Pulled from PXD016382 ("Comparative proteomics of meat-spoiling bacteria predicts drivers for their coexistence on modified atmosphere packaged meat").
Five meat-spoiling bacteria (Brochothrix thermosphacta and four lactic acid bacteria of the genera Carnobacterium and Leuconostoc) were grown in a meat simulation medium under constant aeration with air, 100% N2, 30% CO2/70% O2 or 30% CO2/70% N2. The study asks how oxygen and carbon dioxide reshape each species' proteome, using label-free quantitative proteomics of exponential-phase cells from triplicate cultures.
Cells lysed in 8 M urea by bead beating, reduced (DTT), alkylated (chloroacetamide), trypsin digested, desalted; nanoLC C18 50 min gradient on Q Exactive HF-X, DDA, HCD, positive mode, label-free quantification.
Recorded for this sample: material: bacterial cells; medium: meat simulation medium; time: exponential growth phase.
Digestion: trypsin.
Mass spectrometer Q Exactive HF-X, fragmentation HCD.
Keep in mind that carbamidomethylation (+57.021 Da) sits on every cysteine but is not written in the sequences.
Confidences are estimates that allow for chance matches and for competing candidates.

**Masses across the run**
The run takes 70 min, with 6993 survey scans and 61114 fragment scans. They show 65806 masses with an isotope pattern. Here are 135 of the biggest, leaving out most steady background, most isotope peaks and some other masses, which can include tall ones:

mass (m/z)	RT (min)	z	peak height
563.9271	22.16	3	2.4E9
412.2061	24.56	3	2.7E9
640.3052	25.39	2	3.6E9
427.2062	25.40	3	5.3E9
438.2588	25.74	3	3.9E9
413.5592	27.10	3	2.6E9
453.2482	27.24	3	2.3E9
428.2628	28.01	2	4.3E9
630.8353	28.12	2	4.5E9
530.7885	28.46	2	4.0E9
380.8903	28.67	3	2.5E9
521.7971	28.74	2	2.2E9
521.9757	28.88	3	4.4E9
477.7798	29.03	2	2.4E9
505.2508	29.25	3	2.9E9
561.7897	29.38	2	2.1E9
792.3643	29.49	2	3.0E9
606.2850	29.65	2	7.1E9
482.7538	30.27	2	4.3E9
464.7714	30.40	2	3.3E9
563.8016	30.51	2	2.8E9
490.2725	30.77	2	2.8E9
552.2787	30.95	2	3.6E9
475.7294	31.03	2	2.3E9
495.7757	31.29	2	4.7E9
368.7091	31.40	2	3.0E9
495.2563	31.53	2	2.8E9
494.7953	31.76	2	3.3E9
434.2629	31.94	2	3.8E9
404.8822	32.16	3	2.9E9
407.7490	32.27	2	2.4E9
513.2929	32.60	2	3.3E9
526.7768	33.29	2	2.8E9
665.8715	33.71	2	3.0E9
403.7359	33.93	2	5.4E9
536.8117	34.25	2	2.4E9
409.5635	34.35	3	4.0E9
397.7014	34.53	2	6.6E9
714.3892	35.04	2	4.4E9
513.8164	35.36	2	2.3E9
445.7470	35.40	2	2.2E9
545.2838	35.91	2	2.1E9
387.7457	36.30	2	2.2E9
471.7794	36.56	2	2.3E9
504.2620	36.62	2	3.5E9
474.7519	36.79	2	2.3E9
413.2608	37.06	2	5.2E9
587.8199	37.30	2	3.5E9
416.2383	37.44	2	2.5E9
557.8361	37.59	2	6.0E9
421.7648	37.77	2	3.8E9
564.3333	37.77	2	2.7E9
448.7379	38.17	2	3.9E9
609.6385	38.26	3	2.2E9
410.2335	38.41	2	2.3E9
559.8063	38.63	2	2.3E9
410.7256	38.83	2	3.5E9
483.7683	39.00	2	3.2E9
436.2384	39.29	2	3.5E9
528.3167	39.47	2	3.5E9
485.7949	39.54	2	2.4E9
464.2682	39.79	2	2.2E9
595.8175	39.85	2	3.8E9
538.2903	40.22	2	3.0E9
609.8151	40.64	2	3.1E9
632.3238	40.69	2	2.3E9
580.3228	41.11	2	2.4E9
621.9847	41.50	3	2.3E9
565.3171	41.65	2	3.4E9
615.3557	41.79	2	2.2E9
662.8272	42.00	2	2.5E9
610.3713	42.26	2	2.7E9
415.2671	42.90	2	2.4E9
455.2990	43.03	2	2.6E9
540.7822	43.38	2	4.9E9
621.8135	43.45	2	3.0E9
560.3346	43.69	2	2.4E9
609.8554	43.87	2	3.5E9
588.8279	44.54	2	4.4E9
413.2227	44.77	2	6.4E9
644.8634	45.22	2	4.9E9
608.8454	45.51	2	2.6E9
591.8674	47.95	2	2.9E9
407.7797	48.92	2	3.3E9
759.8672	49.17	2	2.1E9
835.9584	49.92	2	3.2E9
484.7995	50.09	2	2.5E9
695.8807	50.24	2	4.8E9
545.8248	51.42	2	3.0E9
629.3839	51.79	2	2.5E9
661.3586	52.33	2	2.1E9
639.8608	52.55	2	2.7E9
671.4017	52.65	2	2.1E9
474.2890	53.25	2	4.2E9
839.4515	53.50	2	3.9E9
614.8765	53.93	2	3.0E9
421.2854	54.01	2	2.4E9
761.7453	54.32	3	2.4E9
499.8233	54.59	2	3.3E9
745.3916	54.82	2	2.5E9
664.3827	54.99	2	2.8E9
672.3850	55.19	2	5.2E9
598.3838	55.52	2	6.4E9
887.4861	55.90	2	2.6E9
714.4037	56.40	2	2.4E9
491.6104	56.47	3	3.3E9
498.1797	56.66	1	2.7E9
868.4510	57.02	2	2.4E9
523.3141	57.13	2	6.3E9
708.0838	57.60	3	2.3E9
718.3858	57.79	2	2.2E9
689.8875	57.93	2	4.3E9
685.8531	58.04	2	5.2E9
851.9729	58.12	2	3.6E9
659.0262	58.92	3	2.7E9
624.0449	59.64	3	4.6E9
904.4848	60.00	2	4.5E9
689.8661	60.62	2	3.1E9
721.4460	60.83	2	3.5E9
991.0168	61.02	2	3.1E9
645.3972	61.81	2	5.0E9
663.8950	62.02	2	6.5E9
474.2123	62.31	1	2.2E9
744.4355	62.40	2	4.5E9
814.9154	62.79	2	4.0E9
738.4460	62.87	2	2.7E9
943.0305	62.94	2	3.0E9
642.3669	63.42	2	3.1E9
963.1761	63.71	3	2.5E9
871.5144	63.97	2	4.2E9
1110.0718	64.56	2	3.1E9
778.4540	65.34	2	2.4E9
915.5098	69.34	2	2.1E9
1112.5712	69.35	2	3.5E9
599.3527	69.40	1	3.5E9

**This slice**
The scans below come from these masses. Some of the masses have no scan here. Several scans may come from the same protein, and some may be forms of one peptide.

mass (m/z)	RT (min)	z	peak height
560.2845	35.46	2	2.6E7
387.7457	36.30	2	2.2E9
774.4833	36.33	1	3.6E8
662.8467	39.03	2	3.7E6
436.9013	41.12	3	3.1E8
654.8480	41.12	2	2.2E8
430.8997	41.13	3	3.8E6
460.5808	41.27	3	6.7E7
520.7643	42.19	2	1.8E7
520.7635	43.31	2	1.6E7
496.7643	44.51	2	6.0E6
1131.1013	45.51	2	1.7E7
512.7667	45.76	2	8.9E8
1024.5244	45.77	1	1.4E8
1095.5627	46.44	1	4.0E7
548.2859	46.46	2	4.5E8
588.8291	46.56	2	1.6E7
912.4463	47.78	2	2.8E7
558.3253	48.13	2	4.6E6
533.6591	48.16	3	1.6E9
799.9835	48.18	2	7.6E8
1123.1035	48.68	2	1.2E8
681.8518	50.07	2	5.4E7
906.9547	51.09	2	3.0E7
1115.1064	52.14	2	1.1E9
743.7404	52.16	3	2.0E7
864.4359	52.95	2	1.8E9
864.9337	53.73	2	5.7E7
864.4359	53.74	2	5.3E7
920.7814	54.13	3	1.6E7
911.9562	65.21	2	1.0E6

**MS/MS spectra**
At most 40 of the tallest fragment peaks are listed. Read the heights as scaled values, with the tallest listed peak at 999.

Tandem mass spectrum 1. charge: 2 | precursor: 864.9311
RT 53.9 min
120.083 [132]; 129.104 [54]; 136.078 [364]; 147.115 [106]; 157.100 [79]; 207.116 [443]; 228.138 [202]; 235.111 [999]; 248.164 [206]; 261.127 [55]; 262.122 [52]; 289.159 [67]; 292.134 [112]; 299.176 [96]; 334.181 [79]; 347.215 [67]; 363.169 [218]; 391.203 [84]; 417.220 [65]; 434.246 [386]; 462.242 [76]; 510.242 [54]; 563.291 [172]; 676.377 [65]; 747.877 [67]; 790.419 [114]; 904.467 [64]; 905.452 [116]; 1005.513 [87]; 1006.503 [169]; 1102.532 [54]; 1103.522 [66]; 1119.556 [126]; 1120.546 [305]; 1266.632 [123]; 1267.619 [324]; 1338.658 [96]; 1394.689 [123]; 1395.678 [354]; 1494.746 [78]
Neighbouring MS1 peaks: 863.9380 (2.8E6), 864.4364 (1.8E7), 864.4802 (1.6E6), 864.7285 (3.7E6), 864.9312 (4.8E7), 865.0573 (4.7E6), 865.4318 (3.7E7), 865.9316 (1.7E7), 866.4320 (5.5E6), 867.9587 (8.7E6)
Ions assigned: y1 at 147.115, y2 at 248.164, y3 at 434.246, y4 at 563.291, y5 at 676.377, y6 at 790.419, y7 at 905.452, y8 at 1006.503, y9 at 1120.546, y10 at 1267.619, y11 at 1338.658, y12 at 1395.678, y13 at 1494.746, y13++ at 747.877, b2 at 235.111, b3 at 334.181, b4 at 391.203, b5 at 462.242, y1-H2O at 129.104, y3-NH3 at 417.220, y9-H2O at 1102.532, y9-NH3 at 1103.522, a2 at 207.116, internal VG at 157.100, internal NL at 228.138, internal FN at 262.122, internal AVGA at 299.176, internal FNT at 363.169, immonium F at 120.083, immonium Y at 136.078
Proposed sequence: YAVGAFNTN(+0.98)NLEWTK - 75%; YAVGAFN(+0.98)TNNLEWTK - 15%; YAVGAFNTNN(+0.98)LEWTK - 5%
Source protein: Fructose-1,6-bisphosphate aldolase, class II (fba, A0A2R7ZQQ4)

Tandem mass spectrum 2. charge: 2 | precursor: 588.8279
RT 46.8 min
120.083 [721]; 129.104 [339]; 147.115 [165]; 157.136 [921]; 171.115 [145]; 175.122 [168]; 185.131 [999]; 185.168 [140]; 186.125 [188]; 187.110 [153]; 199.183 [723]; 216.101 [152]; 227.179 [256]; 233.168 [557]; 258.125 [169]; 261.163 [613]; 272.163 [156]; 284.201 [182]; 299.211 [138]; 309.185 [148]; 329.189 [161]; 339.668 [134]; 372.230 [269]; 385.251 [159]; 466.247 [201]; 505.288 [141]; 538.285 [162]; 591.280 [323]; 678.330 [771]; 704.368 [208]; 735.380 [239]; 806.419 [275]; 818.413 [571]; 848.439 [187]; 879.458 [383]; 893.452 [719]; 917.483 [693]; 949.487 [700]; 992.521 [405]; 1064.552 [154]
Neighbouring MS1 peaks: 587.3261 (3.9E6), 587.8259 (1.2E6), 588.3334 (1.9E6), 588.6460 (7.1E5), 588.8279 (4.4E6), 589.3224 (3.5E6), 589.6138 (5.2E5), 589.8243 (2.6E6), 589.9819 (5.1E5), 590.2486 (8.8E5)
Ions assigned: y1 at 147.115, y2 at 261.163, y4 at 505.288, y6 at 735.380, y7 at 806.419, y8 at 893.452, y9 at 992.521, b2 at 185.131, b3 at 284.201, y1-H2O at 129.104, a2 at 157.136
Proposed sequence: ALVSATEMLNK - 99%
Source protein: Fructose-1,6-bisphosphate aldolase, class II (fba, A0A2R7ZQQ4)

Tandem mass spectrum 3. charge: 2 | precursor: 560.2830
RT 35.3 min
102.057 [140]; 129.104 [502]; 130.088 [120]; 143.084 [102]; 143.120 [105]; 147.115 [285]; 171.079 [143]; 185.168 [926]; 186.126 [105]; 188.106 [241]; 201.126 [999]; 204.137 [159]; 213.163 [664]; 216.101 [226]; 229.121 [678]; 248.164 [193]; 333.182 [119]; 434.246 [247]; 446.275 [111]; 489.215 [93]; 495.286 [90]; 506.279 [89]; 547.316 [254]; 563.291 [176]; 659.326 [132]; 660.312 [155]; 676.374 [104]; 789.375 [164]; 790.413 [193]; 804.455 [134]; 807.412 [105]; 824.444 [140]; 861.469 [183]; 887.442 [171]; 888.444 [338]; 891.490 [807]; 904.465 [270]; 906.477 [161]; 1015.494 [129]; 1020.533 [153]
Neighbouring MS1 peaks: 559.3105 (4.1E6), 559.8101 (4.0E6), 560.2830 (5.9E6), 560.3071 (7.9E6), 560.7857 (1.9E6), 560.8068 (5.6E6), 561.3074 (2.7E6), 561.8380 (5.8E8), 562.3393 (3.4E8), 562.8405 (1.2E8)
Ions assigned: y1 at 147.115, y2 at 248.164, y3 at 434.246, y4 at 563.291, y5 at 676.374, y6 at 790.413, y7 at 904.465, b2 at 216.101, y1-H2O at 129.104, y1-NH3 at 130.088, y7-NH3 at 887.442, a2 at 188.106, immonium E at 102.057
Proposed sequence: NTNNLEWTK - 99%
Source protein: Fructose-1,6-bisphosphate aldolase, class II (fba, A0A2R7ZQQ4)

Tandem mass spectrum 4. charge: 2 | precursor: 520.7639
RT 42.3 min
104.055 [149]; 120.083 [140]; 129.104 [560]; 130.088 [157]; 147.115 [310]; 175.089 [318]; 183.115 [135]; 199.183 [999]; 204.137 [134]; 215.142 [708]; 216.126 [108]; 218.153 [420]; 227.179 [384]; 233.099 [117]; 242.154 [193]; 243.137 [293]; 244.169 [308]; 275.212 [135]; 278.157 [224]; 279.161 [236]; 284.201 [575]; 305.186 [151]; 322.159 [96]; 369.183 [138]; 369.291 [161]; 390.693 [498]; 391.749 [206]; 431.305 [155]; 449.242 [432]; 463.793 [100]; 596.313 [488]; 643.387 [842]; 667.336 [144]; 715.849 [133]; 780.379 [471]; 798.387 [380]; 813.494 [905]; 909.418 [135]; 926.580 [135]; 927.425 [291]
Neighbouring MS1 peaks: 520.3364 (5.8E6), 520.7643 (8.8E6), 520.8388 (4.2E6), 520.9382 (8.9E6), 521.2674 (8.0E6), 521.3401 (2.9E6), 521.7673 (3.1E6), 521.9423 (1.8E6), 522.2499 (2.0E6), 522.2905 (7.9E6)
Ions assigned: y1 at 147.115, y2 at 204.137, y3 at 305.186, y5 at 449.242, y6 at 596.313, y7 at 798.387, b2 at 243.137, y1-H2O at 129.104, y1-NH3 at 130.088, y7-H2O at 780.379, y7-H2O++ at 390.693, y8-H2O at 909.418, a2 at 215.142, immonium F at 120.083
Proposed sequence: IEW(+15.99)FGSTGK - 90%
Source protein: Fructose-1,6-bisphosphate aldolase, class II (fba, A0A2R7ZQQ4)

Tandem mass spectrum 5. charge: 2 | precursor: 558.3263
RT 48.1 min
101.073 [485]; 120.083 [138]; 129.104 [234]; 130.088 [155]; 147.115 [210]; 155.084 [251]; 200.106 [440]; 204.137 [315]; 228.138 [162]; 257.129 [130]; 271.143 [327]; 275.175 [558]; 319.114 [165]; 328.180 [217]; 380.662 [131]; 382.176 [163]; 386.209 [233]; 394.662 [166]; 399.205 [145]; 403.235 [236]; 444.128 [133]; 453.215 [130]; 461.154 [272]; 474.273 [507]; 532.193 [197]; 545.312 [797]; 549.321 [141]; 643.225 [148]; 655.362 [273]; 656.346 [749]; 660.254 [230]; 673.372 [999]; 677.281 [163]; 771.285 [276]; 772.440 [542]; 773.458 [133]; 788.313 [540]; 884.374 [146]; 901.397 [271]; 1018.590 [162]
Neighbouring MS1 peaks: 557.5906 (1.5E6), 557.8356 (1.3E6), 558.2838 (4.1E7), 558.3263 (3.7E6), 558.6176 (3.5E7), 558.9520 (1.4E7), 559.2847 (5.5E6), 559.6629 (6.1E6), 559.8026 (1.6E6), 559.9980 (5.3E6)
Ions assigned: y1 at 147.115, y10 at 1018.590, b2 at 155.084, y1-NH3 at 130.088, a3 at 228.138, prec-H2O++ at 549.321
Proposed sequence: PGTTAVTELVK - 35%
Source protein: Fructose-1,6-bisphosphate aldolase, class II (fba, A0A2R7ZQQ4), if the peptide is right

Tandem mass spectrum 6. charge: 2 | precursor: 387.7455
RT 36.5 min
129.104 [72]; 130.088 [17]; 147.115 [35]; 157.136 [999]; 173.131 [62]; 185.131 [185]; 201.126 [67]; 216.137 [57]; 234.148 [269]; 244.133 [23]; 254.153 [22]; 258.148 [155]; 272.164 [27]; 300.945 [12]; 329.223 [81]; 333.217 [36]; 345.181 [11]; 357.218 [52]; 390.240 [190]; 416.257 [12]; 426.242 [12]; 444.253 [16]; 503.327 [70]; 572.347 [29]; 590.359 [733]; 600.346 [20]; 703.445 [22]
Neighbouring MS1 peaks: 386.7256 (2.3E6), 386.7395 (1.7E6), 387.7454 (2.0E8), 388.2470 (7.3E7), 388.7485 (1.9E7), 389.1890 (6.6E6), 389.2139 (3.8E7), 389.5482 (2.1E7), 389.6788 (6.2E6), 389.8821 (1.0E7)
Ions assigned: y1 at 147.115, y2 at 234.148, y3 at 333.217, y4 at 390.240, y5 at 503.327, y6 at 590.359, y7 at 703.445, b2 at 185.131, b3 at 272.164, y1-H2O at 129.104, y1-NH3 at 130.088, y2-H2O at 216.137, y6-H2O at 572.347, b3-H2O at 254.153, a2 at 157.136, internal IS-CO at 173.131, internal IS at 201.126, internal GVS at 244.133, internal SLG at 258.148, internal SLGV at 357.218
Proposed sequence: AISLGVSK - 99%
Source protein: Fructose-1,6-bisphosphate aldolase, class II (fba, A0A2R7ZQQ4)

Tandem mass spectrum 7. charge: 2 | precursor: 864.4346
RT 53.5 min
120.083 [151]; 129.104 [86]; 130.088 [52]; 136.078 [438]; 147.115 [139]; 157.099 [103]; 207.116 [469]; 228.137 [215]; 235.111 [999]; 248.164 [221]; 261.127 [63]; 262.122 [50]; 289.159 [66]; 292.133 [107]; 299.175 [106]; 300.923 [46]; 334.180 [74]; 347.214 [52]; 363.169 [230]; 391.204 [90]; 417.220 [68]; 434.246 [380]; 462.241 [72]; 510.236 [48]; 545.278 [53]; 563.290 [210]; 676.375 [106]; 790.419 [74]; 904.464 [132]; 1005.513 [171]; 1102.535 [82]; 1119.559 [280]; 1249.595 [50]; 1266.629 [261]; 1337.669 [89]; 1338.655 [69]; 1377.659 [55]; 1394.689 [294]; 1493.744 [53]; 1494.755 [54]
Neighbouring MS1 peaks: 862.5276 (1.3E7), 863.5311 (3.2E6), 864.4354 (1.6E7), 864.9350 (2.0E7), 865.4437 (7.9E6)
Relative to scan 3, this peptide measures about 608.30 Da heavier. The peaks in common include that scan's y1, y2, y3, y4, y5, y6 and y7.
Ions assigned: y1 at 147.115, y2 at 248.164, y3 at 434.246, y4 at 563.290, y5 at 676.375, y6 at 790.419, y7 at 904.464, y8 at 1005.513, y9 at 1119.559, y10 at 1266.629, y11 at 1337.669, y12 at 1394.689, b2 at 235.111, b3 at 334.180, b4 at 391.204, b5 at 462.241, y1-H2O at 129.104, y1-NH3 at 130.088, y3-NH3 at 417.220, y4-H2O at 545.278, y9-NH3 at 1102.535, y10-NH3 at 1249.595, y12-NH3 at 1377.659, a2 at 207.116, internal VG at 157.099, internal NL at 228.137, internal FN at 262.122, internal AVGA at 299.175, internal FNT at 363.169, immonium F at 120.083, immonium Y at 136.078
Proposed sequence: YAVGAFNTNNLEWTK - 99%
Source protein: Fructose-1,6-bisphosphate aldolase, class II (fba, A0A2R7ZQQ4)

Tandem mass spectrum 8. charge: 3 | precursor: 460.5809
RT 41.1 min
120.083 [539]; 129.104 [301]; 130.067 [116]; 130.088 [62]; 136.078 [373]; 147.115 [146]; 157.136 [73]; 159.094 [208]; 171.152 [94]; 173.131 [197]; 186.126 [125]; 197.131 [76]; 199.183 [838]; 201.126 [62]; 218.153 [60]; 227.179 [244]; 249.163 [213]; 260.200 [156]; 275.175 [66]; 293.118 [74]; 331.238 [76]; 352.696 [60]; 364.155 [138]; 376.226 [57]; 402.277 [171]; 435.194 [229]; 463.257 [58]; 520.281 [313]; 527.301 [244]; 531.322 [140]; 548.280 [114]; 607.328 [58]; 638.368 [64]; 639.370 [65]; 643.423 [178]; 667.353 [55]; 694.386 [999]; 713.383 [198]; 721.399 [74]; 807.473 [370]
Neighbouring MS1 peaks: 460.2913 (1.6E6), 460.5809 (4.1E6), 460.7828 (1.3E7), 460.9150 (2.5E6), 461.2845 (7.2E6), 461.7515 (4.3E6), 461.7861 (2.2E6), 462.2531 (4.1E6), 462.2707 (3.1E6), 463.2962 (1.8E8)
Ions assigned: y2 at 218.153, y3 at 275.175, y4 at 376.226, y5 at 463.257, y6 at 520.281, y7 at 667.353, y10++ at 548.280, b4 at 527.301, b5 at 713.383, y2-NH3 at 201.126, immonium F at 120.083, immonium W at 159.094
Proposed sequence: QRIEWFGSTGKA - 99%
Source protein: Fructose-1,6-bisphosphate aldolase, class II (fba, A0A2R7ZQQ4)

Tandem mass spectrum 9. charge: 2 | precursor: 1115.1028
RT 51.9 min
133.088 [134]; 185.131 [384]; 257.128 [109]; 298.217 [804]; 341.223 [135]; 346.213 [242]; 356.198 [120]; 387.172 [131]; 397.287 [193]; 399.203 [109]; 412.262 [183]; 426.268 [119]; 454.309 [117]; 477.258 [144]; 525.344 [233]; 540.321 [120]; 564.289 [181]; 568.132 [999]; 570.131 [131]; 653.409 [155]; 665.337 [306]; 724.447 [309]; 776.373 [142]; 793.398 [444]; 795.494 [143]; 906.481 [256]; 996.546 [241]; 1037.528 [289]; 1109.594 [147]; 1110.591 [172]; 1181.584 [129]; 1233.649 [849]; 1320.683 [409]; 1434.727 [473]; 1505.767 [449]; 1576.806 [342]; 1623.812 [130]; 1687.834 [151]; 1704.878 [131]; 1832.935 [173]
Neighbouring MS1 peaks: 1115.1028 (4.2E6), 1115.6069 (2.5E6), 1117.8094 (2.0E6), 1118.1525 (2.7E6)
Ions assigned: y4 at 346.213, y5 at 477.258, y6 at 564.289, y7 at 665.337, y8 at 793.398, y9 at 906.481, y10 at 1037.528, y12 at 1233.649, y13 at 1320.683, y14 at 1434.727, y15 at 1505.767, y16 at 1576.806, y17 at 1704.878, y19 at 1832.935, b2 at 185.131, b3 at 298.217, b4 at 397.287, b5 at 454.309, b6 at 525.344, b7 at 653.409, b8 at 724.447, y8-NH3 at 776.373, y17-NH3 at 1687.834, internal GAQ at 257.128, internal LVGA at 341.223, internal VGAQ at 356.198
Proposed sequence: AILVGAQAANSPVMIQTSMGAAK - 99%
Source protein: Fructose-1,6-bisphosphate aldolase, class II (fba, A0A2R7ZQQ4)

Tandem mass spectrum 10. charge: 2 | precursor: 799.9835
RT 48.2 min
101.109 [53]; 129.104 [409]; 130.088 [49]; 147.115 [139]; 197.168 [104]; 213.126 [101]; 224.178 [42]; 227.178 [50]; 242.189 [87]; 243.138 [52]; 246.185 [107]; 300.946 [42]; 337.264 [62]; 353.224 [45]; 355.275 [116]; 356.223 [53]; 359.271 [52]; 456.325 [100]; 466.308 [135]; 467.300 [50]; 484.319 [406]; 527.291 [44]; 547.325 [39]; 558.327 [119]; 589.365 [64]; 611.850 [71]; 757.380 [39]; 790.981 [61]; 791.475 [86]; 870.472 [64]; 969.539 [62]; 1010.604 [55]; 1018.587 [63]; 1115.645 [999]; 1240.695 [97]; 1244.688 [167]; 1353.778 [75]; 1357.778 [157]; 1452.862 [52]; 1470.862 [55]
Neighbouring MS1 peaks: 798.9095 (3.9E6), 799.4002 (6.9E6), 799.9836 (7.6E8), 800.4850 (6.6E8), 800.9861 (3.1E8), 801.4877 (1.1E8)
Ions assigned: y1 at 147.115, y2 at 246.185, y3 at 359.271, y5 at 589.365, y10 at 1018.587, y11 at 1115.645, y11++ at 558.327, y12 at 1244.688, y13 at 1357.778, y14 at 1470.862, b2 at 242.189, b3 at 355.275, b4 at 484.319, b10 at 1010.604, b12 at 1240.695, b13 at 1353.778, b14 at 1452.862, y1-H2O at 129.104, y1-NH3 at 130.088, b2-H2O at 224.178, b3-H2O at 337.264, b4-H2O at 466.308, b11-H2O++ at 547.325, b12-H2O++ at 611.850, a1 at 101.109, a4 at 456.325, prec-H2O++ at 790.981, prec-NH3++ at 791.475, internal LL at 227.178, internal LE at 243.138, internal LLE at 356.223, internal PGTTAV at 527.291
Proposed sequence: KLLEPGTTAVTELVK - 99%
Source protein: Fructose-1,6-bisphosphate aldolase, class II (fba, A0A2R7ZQQ4)

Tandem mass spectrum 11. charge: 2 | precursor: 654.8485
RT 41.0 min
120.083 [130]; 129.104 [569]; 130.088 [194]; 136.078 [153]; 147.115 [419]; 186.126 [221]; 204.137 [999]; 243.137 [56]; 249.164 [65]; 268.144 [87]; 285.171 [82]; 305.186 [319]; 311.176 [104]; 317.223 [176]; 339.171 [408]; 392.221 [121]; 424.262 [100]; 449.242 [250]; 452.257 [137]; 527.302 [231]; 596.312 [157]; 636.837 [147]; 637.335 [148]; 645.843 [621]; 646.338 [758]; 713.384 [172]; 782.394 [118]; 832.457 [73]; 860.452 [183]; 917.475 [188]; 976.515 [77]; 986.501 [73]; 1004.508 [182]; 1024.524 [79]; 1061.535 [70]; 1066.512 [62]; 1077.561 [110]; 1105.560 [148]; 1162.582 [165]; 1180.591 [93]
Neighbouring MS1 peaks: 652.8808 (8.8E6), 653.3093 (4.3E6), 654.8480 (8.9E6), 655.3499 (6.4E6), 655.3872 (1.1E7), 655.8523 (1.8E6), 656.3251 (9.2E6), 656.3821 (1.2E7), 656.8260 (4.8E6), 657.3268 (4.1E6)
Compared with scan 8, this peptide measures about 71.04 Da lighter. The peaks in common include that scan's b4 and b5. Shifted by that mass: that scan's y2 to 147.115 (y1 here), y3 to 204.137 (y2 here), y4 to 305.186 (y3 here), y5 to 392.221 (y4 here), y6 to 449.242 (y5 here).
Ions assigned: y1 at 147.115, y2 at 204.137, y3 at 305.186, y4 at 392.221, y5 at 449.242, y6 at 596.312, y7 at 782.394, y9 at 1024.524, b2 at 285.171, b4 at 527.302, b5 at 713.384, b6 at 860.452, b7 at 917.475, b8 at 1004.508, b9 at 1105.560, b10 at 1162.582, y1-H2O at 129.104, y1-NH3 at 130.088, y2-H2O at 186.126, b2-NH3 at 268.144, b8-H2O at 986.501, a6 at 832.457, a8 at 976.515, a9 at 1077.561, prec-H2O++ at 645.843, prec-NH3++ at 646.338, internal IE at 243.137, immonium F at 120.083
Proposed sequence: QRIEWFGSTGK - 99%
Source protein: Fructose-1,6-bisphosphate aldolase, class II (fba, A0A2R7ZQQ4)

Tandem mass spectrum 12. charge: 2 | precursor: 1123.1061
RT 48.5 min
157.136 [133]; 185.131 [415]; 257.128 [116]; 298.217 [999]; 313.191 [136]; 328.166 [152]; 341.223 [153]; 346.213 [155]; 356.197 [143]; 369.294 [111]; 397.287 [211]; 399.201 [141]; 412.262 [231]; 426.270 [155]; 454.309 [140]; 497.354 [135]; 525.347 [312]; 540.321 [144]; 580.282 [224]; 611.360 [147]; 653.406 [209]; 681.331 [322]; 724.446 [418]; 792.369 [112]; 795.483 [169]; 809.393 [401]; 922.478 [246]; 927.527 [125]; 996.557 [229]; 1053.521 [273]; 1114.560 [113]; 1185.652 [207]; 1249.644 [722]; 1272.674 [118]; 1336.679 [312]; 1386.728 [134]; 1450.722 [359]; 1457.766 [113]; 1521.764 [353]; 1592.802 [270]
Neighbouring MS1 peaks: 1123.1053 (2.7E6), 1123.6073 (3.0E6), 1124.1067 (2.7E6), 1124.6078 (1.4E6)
Relative to scan 9, this peptide measures about 16.01 Da heavier. Recurring here: scan 9's b2, b3, b4, b5, b6, b7, b8 and y4. Moved by the same mass: that scan's y6 to 580.282, y7 to 681.331, y8 to 809.393, y9 to 922.478, y10 to 1053.521.
Ions assigned: y4 at 346.213, y6 at 580.282, y7 at 681.331, y8 at 809.393, y9 at 922.478, y10 at 1053.521, y12 at 1249.644, y13 at 1336.679, y14 at 1450.722, y15 at 1521.764, y16 at 1592.802, b2 at 185.131, b3 at 298.217, b4 at 397.287, b5 at 454.309, b6 at 525.347, b7 at 653.406, b8 at 724.446, b9 at 795.483, b11 at 996.557, y8-NH3 at 792.369, y12-CH4SO at 1185.652, y13-CH4SO at 1272.674, y14-CH4SO at 1386.728, y15-CH4SO at 1457.766, a2 at 157.136, a6 at 497.354, internal GAQ at 257.128, internal GAQA at 328.166, internal LVGA at 341.223, internal VGAQ at 356.197
Proposed sequence: AILVGAQAANSPVMIQTSM(+15.99)GAAK - 99%
Source protein: Fructose-1,6-bisphosphate aldolase, class II (fba, A0A2R7ZQQ4)

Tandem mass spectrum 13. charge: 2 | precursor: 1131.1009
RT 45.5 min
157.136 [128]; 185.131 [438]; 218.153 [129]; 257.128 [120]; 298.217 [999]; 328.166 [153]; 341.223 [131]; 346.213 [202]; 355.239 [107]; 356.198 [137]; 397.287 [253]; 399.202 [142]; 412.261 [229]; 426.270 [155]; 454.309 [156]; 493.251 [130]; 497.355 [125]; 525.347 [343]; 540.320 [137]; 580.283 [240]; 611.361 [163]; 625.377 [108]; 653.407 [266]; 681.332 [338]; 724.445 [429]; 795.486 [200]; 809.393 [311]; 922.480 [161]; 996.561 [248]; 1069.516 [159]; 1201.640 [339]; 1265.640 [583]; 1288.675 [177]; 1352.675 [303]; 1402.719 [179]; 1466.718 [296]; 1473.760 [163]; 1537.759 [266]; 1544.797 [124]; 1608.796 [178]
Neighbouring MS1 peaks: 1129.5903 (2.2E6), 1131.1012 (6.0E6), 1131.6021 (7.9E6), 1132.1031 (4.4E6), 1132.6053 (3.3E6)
Compared with scan 12, the neutral mass is about 15.99 Da heavier. Recurring here: scan 12's b8, b9, b11, y4, y6, y7, y8 and y9. Moved by the same mass: that scan's y10 to 1069.516, y12 to 1265.640, y13 to 1352.675, y14 to 1466.718, y15 to 1537.759.
Ions assigned: y2 at 218.153, y4 at 346.213, y5 at 493.251, y6 at 580.283, y7 at 681.332, y8 at 809.393, y9 at 922.480, y10 at 1069.516, y12 at 1265.640, y13 at 1352.675, y14 at 1466.718, y15 at 1537.759, y16 at 1608.796, b2 at 185.131, b3 at 298.217, b4 at 397.287, b5 at 454.309, b6 at 525.347, b7 at 653.407, b8 at 724.445, b9 at 795.486, b11 at 996.561, y12-CH4SO at 1201.640, y13-CH4SO at 1288.675, y14-CH4SO at 1402.719, y15-CH4SO at 1473.760, y16-CH4SO at 1544.797, a2 at 157.136, a6 at 497.355, internal GAQ at 257.128, internal GAQA at 328.166, internal LVGA at 341.223, internal VGAQ at 356.198
Proposed sequence: AILVGAQAANSPVM(+15.99)IQTSM(+15.99)GAAK - 99%
Source protein: Fructose-1,6-bisphosphate aldolase, class II (fba, A0A2R7ZQQ4)

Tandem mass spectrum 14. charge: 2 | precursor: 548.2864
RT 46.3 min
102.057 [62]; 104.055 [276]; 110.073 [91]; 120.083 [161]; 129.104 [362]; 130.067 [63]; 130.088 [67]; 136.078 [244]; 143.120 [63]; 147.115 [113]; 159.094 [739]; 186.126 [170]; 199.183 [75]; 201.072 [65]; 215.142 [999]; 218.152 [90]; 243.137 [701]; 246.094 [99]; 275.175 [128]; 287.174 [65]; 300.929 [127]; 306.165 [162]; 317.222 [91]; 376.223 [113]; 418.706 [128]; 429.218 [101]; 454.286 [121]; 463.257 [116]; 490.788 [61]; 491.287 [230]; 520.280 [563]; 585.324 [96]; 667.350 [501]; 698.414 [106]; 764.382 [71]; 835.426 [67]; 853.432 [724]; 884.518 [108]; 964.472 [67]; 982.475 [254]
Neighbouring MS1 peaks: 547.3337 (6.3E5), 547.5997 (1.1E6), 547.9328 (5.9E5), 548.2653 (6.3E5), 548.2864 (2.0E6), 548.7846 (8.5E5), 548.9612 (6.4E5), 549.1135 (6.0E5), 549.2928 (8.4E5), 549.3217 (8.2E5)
Relative to scan 8, the neutral mass is about 284.16 Da lighter. Shared peaks include that scan's y2, y3, y4, y5, y6 and y7. Shifted by that mass: that scan's b4 to 243.137 (b2 here), b5 to 429.218 (b3 here).
Ions assigned: y2 at 218.152, y3 at 275.175, y4 at 376.223, y5 at 463.257, y6 at 520.280, y7 at 667.350, y8 at 853.432, y9 at 982.475, b2 at 243.137, b3 at 429.218, y8-H2O at 835.426, y8-NH3++ at 418.706, y9-H2O at 964.472, a2 at 215.142, internal GK at 186.126, internal TGK at 287.174, immonium E at 102.057, immonium F at 120.083, immonium W at 159.094
Proposed sequence: IEWFGSTGKA - 99%
Source protein: Fructose-1,6-bisphosphate aldolase, class II (fba, A0A2R7ZQQ4)
Probable co-eluting peptide: MNNM(+15.99)SYSVLMHGLK, charge 3, m/z 547.60; its peaks: y1 at 147.115, b2 at 246.094, y3 at 317.222, y4 at 454.286, y5 at 585.324, y6 at 698.414, y8 at 884.518

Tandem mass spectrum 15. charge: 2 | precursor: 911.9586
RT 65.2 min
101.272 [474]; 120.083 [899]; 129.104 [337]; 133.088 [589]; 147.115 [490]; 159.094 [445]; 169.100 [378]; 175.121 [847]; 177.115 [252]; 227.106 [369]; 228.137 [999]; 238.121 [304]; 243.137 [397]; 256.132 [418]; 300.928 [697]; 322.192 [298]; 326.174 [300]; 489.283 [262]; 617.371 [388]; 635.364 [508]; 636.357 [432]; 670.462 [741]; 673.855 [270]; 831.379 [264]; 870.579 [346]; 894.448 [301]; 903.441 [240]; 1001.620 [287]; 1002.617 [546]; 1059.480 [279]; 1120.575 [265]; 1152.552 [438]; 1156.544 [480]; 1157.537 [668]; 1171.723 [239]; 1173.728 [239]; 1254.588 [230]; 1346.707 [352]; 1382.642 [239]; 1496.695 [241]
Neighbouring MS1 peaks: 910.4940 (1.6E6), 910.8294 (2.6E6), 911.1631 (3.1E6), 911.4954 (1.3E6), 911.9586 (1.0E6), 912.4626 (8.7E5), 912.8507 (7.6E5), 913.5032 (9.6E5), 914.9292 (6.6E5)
Ions assigned: y1 at 175.121, y5 at 489.283, y6 at 636.357, y10 at 1152.552, y12 at 1382.642, y13 at 1496.695, b2 at 228.137, b7 at 831.379, prec-NH3++ at 903.441, immonium F at 120.083
Proposed sequence: INVNTECQEVFAAATR - 99%
Source protein: Fructose-1,6-bisphosphate aldolase, class II (fba, A0A2R7ZQQ4)

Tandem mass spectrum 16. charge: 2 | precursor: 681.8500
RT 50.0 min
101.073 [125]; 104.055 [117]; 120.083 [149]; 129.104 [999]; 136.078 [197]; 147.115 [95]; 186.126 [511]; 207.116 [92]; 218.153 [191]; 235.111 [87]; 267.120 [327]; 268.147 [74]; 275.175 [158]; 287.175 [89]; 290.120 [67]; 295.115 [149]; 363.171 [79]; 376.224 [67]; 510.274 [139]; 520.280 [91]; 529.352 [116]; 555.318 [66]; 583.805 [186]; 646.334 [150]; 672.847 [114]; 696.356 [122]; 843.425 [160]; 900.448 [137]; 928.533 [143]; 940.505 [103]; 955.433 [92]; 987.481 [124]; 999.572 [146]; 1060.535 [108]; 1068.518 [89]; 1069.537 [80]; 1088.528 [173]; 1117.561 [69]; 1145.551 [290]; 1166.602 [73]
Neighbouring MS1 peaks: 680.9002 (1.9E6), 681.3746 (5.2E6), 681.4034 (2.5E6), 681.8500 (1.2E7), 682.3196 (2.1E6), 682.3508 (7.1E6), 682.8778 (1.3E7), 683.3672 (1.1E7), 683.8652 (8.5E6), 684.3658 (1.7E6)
Relative to scan 8, the neutral mass is about 17.04 Da lighter. The peaks in common include that scan's y2, y3, y4 and y6. Moved by the same mass: scan 8's b4 to 510.274, b5 to 696.356.
Ions assigned: y2 at 218.153, y3 at 275.175, y4 at 376.224, y6 at 520.280, b2 at 268.147, b4 at 510.274, b5 at 696.356, b6 at 843.425, b7 at 900.448, b8 at 987.481, b9 at 1088.528, b10 at 1145.551, a9 at 1060.535, a10 at 1117.561, prec-H2O++ at 672.847, internal TGK at 287.175, immonium Q at 101.073, immonium F at 120.083
Proposed sequence: (-17.03)-QRIEWFGSTGKA - 90%
Source protein: Fructose-1,6-bisphosphate aldolase, class II (fba, A0A2R7ZQQ4)

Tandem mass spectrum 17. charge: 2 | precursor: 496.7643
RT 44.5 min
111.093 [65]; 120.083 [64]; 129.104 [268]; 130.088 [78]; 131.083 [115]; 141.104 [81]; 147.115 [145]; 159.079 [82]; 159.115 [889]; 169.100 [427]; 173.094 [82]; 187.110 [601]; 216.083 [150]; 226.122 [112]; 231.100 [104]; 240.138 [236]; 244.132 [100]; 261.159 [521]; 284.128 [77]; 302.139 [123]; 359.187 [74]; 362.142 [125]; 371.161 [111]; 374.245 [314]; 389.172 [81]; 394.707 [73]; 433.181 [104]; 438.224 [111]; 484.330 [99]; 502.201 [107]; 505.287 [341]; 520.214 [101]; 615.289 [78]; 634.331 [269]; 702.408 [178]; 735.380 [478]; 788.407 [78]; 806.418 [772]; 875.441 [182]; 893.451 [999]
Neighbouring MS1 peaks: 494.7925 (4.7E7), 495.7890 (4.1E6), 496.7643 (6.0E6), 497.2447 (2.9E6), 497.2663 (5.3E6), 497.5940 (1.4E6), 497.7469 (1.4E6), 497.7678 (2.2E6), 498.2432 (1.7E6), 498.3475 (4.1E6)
Compared with scan 2, the neutral mass is about 184.13 Da lighter. Shared peaks include that scan's y1, y2, y4, y6, y7 and y8.
Ions assigned: y1 at 147.115, y2 at 261.159, y3 at 374.245, y4 at 505.287, y5 at 634.331, y6 at 735.380, y7 at 806.418, y8 at 893.451, b2 at 187.110, y1-H2O at 129.104, y1-NH3 at 130.088, y2-NH3 at 244.132, y6-H2O++ at 359.187, y7-H2O at 788.407, y7-H2O++ at 394.707, y8-H2O at 875.441, y8-H2O++ at 438.224, b2-H2O at 169.100, b3-H2O at 240.138, a2 at 159.115, internal SA-CO at 131.083, internal SA at 159.079, internal AT at 173.094, internal TE at 231.100, internal ATE-H2O at 284.128, internal ATE at 302.139, internal TEM at 362.142, internal SATE at 389.172, internal ATEM at 433.181
Proposed sequence: VSATEMLNK - 99%
Source protein: Fructose-1,6-bisphosphate aldolase, class II (fba, A0A2R7ZQQ4)

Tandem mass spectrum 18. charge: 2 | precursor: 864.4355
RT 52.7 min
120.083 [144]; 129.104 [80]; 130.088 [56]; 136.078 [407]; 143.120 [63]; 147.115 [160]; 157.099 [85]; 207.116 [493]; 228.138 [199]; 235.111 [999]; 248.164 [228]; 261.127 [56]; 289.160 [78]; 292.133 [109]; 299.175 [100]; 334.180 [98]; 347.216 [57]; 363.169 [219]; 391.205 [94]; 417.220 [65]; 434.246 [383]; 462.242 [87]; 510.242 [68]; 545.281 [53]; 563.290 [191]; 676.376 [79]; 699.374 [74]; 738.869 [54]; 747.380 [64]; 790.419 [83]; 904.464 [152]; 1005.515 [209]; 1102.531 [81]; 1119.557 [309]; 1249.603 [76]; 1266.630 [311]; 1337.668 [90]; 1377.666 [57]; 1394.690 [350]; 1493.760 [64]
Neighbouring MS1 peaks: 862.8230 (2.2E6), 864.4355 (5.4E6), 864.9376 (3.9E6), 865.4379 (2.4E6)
The same precursor as scan 7. Shared peaks include scan 7's y5, y6, y7, y8, y9, y10, y11 and y12.
Ions assigned: y1 at 147.115, y2 at 248.164, y3 at 434.246, y4 at 563.290, y5 at 676.376, y6 at 790.419, y7 at 904.464, y8 at 1005.515, y9 at 1119.557, y10 at 1266.630, y11 at 1337.668, y12 at 1394.690, y13 at 1493.760, y13++ at 747.380, b2 at 235.111, b3 at 334.180, b4 at 391.205, b5 at 462.242, y1-H2O at 129.104, y1-NH3 at 130.088, y3-NH3 at 417.220, y4-H2O at 545.281, y9-NH3 at 1102.531, y10-NH3 at 1249.603, y12-NH3 at 1377.666, y13-NH3++ at 738.869, a2 at 207.116, internal VG at 157.099, internal NL at 228.138, internal AVGA at 299.175, internal FNT at 363.169, immonium F at 120.083, immonium Y at 136.078
Proposed sequence: YAVGAFNTNNLEWTK - 99%
Source protein: Fructose-1,6-bisphosphate aldolase, class II (fba, A0A2R7ZQQ4)

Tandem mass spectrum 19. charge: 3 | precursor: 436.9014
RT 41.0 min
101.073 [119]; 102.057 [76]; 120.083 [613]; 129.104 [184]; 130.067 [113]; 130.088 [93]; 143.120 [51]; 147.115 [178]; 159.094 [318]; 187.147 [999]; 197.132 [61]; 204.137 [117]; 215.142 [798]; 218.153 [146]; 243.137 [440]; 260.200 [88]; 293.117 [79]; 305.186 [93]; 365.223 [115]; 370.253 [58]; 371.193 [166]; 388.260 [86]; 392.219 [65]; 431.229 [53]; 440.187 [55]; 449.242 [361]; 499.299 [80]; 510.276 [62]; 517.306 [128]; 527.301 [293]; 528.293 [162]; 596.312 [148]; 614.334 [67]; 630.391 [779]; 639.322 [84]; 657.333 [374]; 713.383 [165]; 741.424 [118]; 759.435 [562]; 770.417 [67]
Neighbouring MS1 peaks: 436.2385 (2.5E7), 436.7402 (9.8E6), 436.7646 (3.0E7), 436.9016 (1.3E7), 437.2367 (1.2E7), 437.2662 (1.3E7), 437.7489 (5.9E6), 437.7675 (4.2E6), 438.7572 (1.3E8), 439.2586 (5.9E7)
Same neutral mass as scan 11, in a different charge state and at about the same time. The peaks in common include that scan's b4, b5, y1, y2, y3, y4, y5 and y6.
Ions assigned: y1 at 147.115, y2 at 204.137, y3 at 305.186, y4 at 392.219, y5 at 449.242, y6 at 596.312, b4 at 527.301, b5 at 713.383, y1-H2O at 129.104, y1-NH3 at 130.088, y5-H2O at 431.229, b4-NH3 at 510.276, a1 at 101.073, immonium E at 102.057, immonium F at 120.083, immonium W at 159.094
Proposed sequence: QRIEWFGSTGK - 99%
Source protein: Fructose-1,6-bisphosphate aldolase, class II (fba, A0A2R7ZQQ4)
Probable co-eluting peptide: TLEYFAK, charge 2, m/z 436.24; its peaks: b2 at 215.142, y2 at 218.153, y3 at 365.223, y4 at 528.293, y5 at 657.333, y6 at 770.417

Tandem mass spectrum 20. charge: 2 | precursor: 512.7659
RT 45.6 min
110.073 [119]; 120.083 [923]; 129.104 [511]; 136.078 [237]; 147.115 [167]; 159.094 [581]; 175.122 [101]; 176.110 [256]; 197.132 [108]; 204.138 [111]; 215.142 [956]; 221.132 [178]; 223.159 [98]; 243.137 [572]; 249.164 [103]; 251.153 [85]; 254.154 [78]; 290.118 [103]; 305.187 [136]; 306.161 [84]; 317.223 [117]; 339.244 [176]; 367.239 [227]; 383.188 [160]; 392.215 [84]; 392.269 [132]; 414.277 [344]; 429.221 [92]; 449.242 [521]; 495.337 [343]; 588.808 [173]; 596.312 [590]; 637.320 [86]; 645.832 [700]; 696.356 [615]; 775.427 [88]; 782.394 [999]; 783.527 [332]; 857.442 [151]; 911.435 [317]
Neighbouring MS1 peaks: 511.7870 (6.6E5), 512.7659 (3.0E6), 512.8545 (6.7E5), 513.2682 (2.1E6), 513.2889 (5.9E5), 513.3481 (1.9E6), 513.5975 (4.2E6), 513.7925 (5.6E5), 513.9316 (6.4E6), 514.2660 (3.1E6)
Against scan 4, the neutral mass is about 16.00 Da lighter. The peaks in common include that scan's b2, y1, y2, y3, y5 and y6. Shifted by that mass: scan 4's y7 to 782.394.
Ions assigned: y1 at 147.115, y2 at 204.138, y3 at 305.187, y4 at 392.215, y5 at 449.242, y6 at 596.312, y7 at 782.394, y8 at 911.435, b2 at 243.137, b3 at 429.221, y1-H2O at 129.104, y7-NH3++ at 383.188, a2 at 215.142, immonium F at 120.083, immonium W at 159.094
Proposed sequence: IEWFGSTGK - 99%
Source protein: Fructose-1,6-bisphosphate aldolase, class II (fba, A0A2R7ZQQ4)

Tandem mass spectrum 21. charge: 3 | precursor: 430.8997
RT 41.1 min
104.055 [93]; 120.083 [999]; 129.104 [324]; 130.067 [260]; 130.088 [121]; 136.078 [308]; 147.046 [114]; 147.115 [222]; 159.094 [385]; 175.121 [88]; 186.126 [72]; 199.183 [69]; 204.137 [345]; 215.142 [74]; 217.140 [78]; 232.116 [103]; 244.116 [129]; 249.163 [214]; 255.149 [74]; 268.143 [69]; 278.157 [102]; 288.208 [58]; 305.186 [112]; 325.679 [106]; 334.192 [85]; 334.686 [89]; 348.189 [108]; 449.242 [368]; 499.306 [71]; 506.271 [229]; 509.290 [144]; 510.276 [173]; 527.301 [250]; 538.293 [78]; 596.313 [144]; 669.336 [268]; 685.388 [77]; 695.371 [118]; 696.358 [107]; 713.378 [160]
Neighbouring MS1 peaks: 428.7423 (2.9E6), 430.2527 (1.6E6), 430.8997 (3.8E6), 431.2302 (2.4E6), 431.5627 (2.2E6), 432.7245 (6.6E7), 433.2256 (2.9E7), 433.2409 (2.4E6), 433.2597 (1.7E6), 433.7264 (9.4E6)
Compared with scan 19, this peptide measures about 18.01 Da lighter. The peaks in common include that scan's y1, y2, y3, y5 and y6. Moved by the same mass: that scan's b4 to 509.290, b5 to 695.371.
Ions assigned: y1 at 147.115, y2 at 204.137, y3 at 305.186, y5 at 449.242, y6 at 596.313, b4 at 509.290, b4++ at 255.149, b5 at 695.371, b5++ at 348.189, y1-H2O at 129.104, y1-NH3 at 130.088, y2-H2O at 186.126, b2-NH3 at 268.143, immonium F at 120.083, immonium W at 159.094
Proposed sequence: QRIE(-18.01)WFGSTGK - 50%
Source protein: Fructose-1,6-bisphosphate aldolase, class II (fba, A0A2R7ZQQ4), if the peptide is right

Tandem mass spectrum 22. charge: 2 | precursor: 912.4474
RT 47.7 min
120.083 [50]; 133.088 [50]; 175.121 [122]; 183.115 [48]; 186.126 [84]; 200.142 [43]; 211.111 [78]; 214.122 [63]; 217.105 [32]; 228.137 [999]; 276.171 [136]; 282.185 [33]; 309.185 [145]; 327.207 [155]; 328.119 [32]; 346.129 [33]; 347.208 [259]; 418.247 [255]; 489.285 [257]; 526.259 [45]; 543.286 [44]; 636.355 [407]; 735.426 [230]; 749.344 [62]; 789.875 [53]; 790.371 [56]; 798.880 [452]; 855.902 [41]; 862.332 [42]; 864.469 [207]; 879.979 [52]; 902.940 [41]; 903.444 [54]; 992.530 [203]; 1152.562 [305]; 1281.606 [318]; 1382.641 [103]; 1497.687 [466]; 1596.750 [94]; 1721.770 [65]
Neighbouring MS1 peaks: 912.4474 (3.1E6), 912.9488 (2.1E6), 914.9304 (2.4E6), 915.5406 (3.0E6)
Relative to scan 15, the neutral mass is about 0.98 Da heavier. Recurring here: that scan's b2, y1, y5, y6 and y10. Moved by the same mass: that scan's y13 to 1497.687.
Ions assigned: y1 at 175.121, y2 at 276.171, y3 at 347.208, y4 at 418.247, y5 at 489.285, y6 at 636.355, y7 at 735.426, y8 at 864.469, y9 at 992.530, y10 at 1152.562, y11 at 1281.606, y13 at 1497.687, y13++ at 749.344, y14 at 1596.750, y14++ at 798.880, y15++ at 855.902, b2 at 228.137, b3 at 327.207, b5 at 543.286, y14-H2O++ at 789.875, y14-NH3++ at 790.371, b2-NH3 at 211.111, b5-NH3 at 526.259, a2 at 200.142, prec-H2O++ at 903.444, internal NV-CO at 186.126, internal NV at 214.122, internal N(+0.98)TE-H2O at 328.119, internal N(+0.98)TE at 346.129, immonium F at 120.083
Proposed sequence: INVN(+0.98)TECQEVFAAATR - 98%
Source protein: Fructose-1,6-bisphosphate aldolase, class II (fba, A0A2R7ZQQ4)

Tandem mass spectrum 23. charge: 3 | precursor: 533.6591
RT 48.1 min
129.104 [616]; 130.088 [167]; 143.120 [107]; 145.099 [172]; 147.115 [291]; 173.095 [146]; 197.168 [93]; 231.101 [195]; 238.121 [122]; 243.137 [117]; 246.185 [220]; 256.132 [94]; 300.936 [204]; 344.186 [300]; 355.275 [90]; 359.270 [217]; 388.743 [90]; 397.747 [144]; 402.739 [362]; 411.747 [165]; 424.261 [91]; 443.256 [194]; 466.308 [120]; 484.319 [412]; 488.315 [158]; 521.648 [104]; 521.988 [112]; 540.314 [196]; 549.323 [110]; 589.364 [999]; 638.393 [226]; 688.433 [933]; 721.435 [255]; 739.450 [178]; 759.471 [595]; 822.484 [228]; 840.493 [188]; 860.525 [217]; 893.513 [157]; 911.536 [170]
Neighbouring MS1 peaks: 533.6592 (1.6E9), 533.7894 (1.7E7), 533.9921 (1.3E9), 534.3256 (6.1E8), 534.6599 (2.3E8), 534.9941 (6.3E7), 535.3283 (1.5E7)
Same neutral mass as scan 10, in a different charge state and at about the same time. The peaks in common include that scan's b3, b4, y1, y2, y3 and y5.
Ions assigned: y1 at 147.115, y2 at 246.185, y3 at 359.270, y4 at 488.315, y5 at 589.364, y6 at 688.433, y7 at 759.471, y8 at 860.525, b3 at 355.275, b4 at 484.319, b6 at 638.393, b7 at 739.450, b8 at 840.493, b9 at 911.536, y1-H2O at 129.104, y1-NH3 at 130.088, y11-H2O++ at 549.323, b4-H2O at 466.308, b7-H2O at 721.435, b8-H2O at 822.484, b8-H2O++ at 411.747, b9-H2O at 893.513, internal TA-CO at 145.099, internal TA at 173.095, internal TE at 231.101, internal PGT-H2O at 238.121, internal LE at 243.137, internal PGT at 256.132, internal TEL at 344.186, internal VTEL at 443.256
Proposed sequence: KLLEPGTTAVTELVK - 99%
Source protein: Fructose-1,6-bisphosphate aldolase, class II (fba, A0A2R7ZQQ4)

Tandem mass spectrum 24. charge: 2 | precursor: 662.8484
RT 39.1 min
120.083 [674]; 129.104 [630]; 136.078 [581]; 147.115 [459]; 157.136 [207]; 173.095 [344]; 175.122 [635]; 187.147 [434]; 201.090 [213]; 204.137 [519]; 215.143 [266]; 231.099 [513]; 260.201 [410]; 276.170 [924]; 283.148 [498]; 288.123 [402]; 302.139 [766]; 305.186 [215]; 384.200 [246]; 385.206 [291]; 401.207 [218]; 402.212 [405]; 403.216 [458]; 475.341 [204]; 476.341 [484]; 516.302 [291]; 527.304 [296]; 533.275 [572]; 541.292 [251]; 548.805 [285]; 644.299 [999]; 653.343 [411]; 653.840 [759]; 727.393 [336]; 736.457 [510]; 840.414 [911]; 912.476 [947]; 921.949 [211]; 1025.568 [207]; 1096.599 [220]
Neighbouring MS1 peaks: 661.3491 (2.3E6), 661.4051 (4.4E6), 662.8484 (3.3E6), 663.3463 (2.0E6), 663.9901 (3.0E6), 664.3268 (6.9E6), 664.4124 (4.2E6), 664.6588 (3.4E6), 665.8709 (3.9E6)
Ions assigned: y1 at 147.115, y2 at 204.137, y3 at 305.186, b4 at 527.304, prec-H2O++ at 653.840, immonium F at 120.083
Proposed sequence: QRIEW(+15.99)FGSTGK - 30%
Source protein: Fructose-1,6-bisphosphate aldolase, class II (fba, A0A2R7ZQQ4), if the peptide is right

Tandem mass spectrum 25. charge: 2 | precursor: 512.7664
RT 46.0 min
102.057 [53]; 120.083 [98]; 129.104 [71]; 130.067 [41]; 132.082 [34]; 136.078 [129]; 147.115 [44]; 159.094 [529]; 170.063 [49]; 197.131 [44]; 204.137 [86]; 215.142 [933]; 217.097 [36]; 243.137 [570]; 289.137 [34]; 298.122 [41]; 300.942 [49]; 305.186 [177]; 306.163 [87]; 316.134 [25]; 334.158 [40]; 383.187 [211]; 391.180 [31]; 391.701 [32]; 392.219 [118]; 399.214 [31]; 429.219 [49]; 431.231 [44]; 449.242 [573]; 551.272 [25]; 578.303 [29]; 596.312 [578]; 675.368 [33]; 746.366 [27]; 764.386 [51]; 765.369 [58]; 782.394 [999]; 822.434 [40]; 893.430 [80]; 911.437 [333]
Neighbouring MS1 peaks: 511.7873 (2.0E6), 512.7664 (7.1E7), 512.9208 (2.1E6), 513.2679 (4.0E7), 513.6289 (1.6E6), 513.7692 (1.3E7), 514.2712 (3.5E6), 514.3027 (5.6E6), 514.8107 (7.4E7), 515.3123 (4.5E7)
Same precursor as scan 20 and at about the same time. Recurring here: scan 20's y1, y2, y3, y4, y5, y6, y7 and y8.
Ions assigned: y1 at 147.115, y2 at 204.137, y3 at 305.186, y4 at 392.219, y5 at 449.242, y6 at 596.312, y7 at 782.394, y7++ at 391.701, y8 at 911.437, b2 at 243.137, b3 at 429.219, y1-H2O at 129.104, y5-H2O at 431.231, y6-H2O at 578.303, y7-H2O at 764.386, y7-NH3 at 765.369, y7-NH3++ at 383.187, y8-H2O at 893.430, a2 at 215.142, internal EW-H2O at 298.122, internal WF-CO at 306.163, internal EW at 316.134, internal WF at 334.158, internal WFG at 391.180, immonium E at 102.057, immonium F at 120.083, immonium W at 159.094
Proposed sequence: IEWFGSTGK - 99%
Source protein: Fructose-1,6-bisphosphate aldolase, class II (fba, A0A2R7ZQQ4)

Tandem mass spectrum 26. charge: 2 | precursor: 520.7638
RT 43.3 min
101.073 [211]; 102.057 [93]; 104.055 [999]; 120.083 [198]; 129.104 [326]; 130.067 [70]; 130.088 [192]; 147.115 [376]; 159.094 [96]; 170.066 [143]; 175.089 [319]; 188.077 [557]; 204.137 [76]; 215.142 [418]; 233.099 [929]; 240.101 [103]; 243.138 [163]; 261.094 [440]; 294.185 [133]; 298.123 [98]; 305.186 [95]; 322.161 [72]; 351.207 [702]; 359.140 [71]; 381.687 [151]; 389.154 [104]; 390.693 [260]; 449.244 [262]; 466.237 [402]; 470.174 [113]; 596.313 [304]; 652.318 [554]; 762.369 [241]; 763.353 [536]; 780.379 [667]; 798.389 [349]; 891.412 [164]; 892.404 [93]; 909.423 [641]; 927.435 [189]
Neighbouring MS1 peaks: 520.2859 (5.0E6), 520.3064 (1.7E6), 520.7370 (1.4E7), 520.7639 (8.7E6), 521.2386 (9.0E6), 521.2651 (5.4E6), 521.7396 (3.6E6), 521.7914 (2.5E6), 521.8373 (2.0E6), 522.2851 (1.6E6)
The same precursor as scan 4. Shared peaks include that scan's b2, y1, y2, y3, y5, y6 and y7.
Ions assigned: y1 at 147.115, y2 at 204.137, y3 at 305.186, y5 at 449.244, y6 at 596.313, y7 at 798.389, y8 at 927.435, b2 at 243.138, y1-H2O at 129.104, y1-NH3 at 130.088, y7-H2O at 780.379, y7-H2O++ at 390.693, y8-H2O at 909.423, a2 at 215.142, immonium E at 102.057, immonium F at 120.083, immonium W at 159.094
Proposed sequence: IEW(+15.99)FGSTGK - 90%
Source protein: Fructose-1,6-bisphosphate aldolase, class II (fba, A0A2R7ZQQ4)

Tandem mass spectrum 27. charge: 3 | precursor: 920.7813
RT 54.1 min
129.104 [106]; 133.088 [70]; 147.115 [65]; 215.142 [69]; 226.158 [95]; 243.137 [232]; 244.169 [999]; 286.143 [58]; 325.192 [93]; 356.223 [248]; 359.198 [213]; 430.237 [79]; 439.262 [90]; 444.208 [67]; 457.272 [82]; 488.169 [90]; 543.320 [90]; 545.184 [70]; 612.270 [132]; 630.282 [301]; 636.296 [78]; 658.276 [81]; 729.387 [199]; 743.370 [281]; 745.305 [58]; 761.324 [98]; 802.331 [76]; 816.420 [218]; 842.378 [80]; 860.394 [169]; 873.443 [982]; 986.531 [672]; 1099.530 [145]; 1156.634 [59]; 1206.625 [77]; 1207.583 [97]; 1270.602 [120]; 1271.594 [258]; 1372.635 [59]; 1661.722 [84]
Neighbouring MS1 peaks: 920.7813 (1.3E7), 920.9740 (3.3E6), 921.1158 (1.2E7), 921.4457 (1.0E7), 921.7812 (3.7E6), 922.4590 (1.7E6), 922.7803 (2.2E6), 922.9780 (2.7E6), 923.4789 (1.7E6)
Ions assigned: y1 at 147.115, y2 at 244.169, y3 at 359.198, y4 at 430.237, y5 at 543.320, y7 at 729.387, y8 at 816.420, y9 at 873.443, y10 at 986.531, y12 at 1156.634, b7 at 761.324, b8 at 860.394, b17 at 1661.722, y2-H2O at 226.158, b4-H2O at 325.192, b8-H2O at 842.378, b11-H2O at 1099.530, a2 at 129.104, internal EL-CO at 215.142, internal EL at 243.137, internal EVG at 286.143
Proposed sequence: GVSVECEVGSIGGEEDGIIGSGELADPK - 90%
Source protein: Fructose-1,6-bisphosphate aldolase, class II (fba, A0A2R7ZQQ4)

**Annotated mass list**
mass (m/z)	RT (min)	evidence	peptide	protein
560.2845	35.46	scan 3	NTNNLEWTK	fba
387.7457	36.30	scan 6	AISLGVSK	fba
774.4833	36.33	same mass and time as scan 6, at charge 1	AISLGVSK	fba
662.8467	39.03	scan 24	QRIEW(+15.99)FGSTGK (only a guess)	fba, if the peptide is right
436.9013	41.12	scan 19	QRIEWFGSTGK	fba
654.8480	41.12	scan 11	QRIEWFGSTGK	fba
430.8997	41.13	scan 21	QRIE(-18.01)WFGSTGK (uncertain)	fba, if the peptide is right
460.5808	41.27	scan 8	QRIEWFGSTGKA	fba
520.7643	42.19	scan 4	IEW(+15.99)FGSTGK	fba
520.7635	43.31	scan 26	IEW(+15.99)FGSTGK	fba
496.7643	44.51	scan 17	VSATEMLNK	fba
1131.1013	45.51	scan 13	AILVGAQAANSPVM(+15.99)IQTSM(+15.99)GAAK	fba
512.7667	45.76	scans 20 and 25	IEWFGSTGK	fba
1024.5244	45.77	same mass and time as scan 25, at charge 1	IEWFGSTGK	fba
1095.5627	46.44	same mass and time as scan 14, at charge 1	IEWFGSTGKA	fba
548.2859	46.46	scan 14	IEWFGSTGKA	fba
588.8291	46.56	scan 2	ALVSATEMLNK	fba
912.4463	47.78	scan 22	INVN(+0.98)TECQEVFAAATR	fba
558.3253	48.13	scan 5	PGTTAVTELVK (only a guess)	fba, if the peptide is right
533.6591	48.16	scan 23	KLLEPGTTAVTELVK	fba
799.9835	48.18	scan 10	KLLEPGTTAVTELVK	fba
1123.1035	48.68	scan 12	AILVGAQAANSPVMIQTSM(+15.99)GAAK	fba
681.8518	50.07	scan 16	(-17.03)-QRIEWFGSTGKA	fba
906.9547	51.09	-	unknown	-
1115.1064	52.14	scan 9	AILVGAQAANSPVMIQTSMGAAK	fba
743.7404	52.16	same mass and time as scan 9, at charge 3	AILVGAQAANSPVMIQTSMGAAK	fba
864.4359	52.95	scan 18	YAVGAFNTNNLEWTK	fba
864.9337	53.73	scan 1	YAVGAFNTN(+0.98)NLEWTK (site uncertain)	fba
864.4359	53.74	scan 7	YAVGAFNTNNLEWTK	fba
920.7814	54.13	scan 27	GVSVECEVGSIGGEEDGIIGSGELADPK	fba
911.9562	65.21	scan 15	INVNTECQEVFAAATR	fba

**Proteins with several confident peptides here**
- Scans 1, 2, 3, 4, 6, 7, 8, 9, 10, 11, 12, 13, 14, 15, 16, 17, 18, 19, 20, 22, 23, 25, 26 and 27: 13 peptides of Fructose-1,6-bisphosphate aldolase, class II (fba, A0A2R7ZQQ4). These scans cover residues 2-12, 18-55, 130-157, 222-245 and 263-289 of its 289 residues. Scans 5, 21 and 24 may belong here too.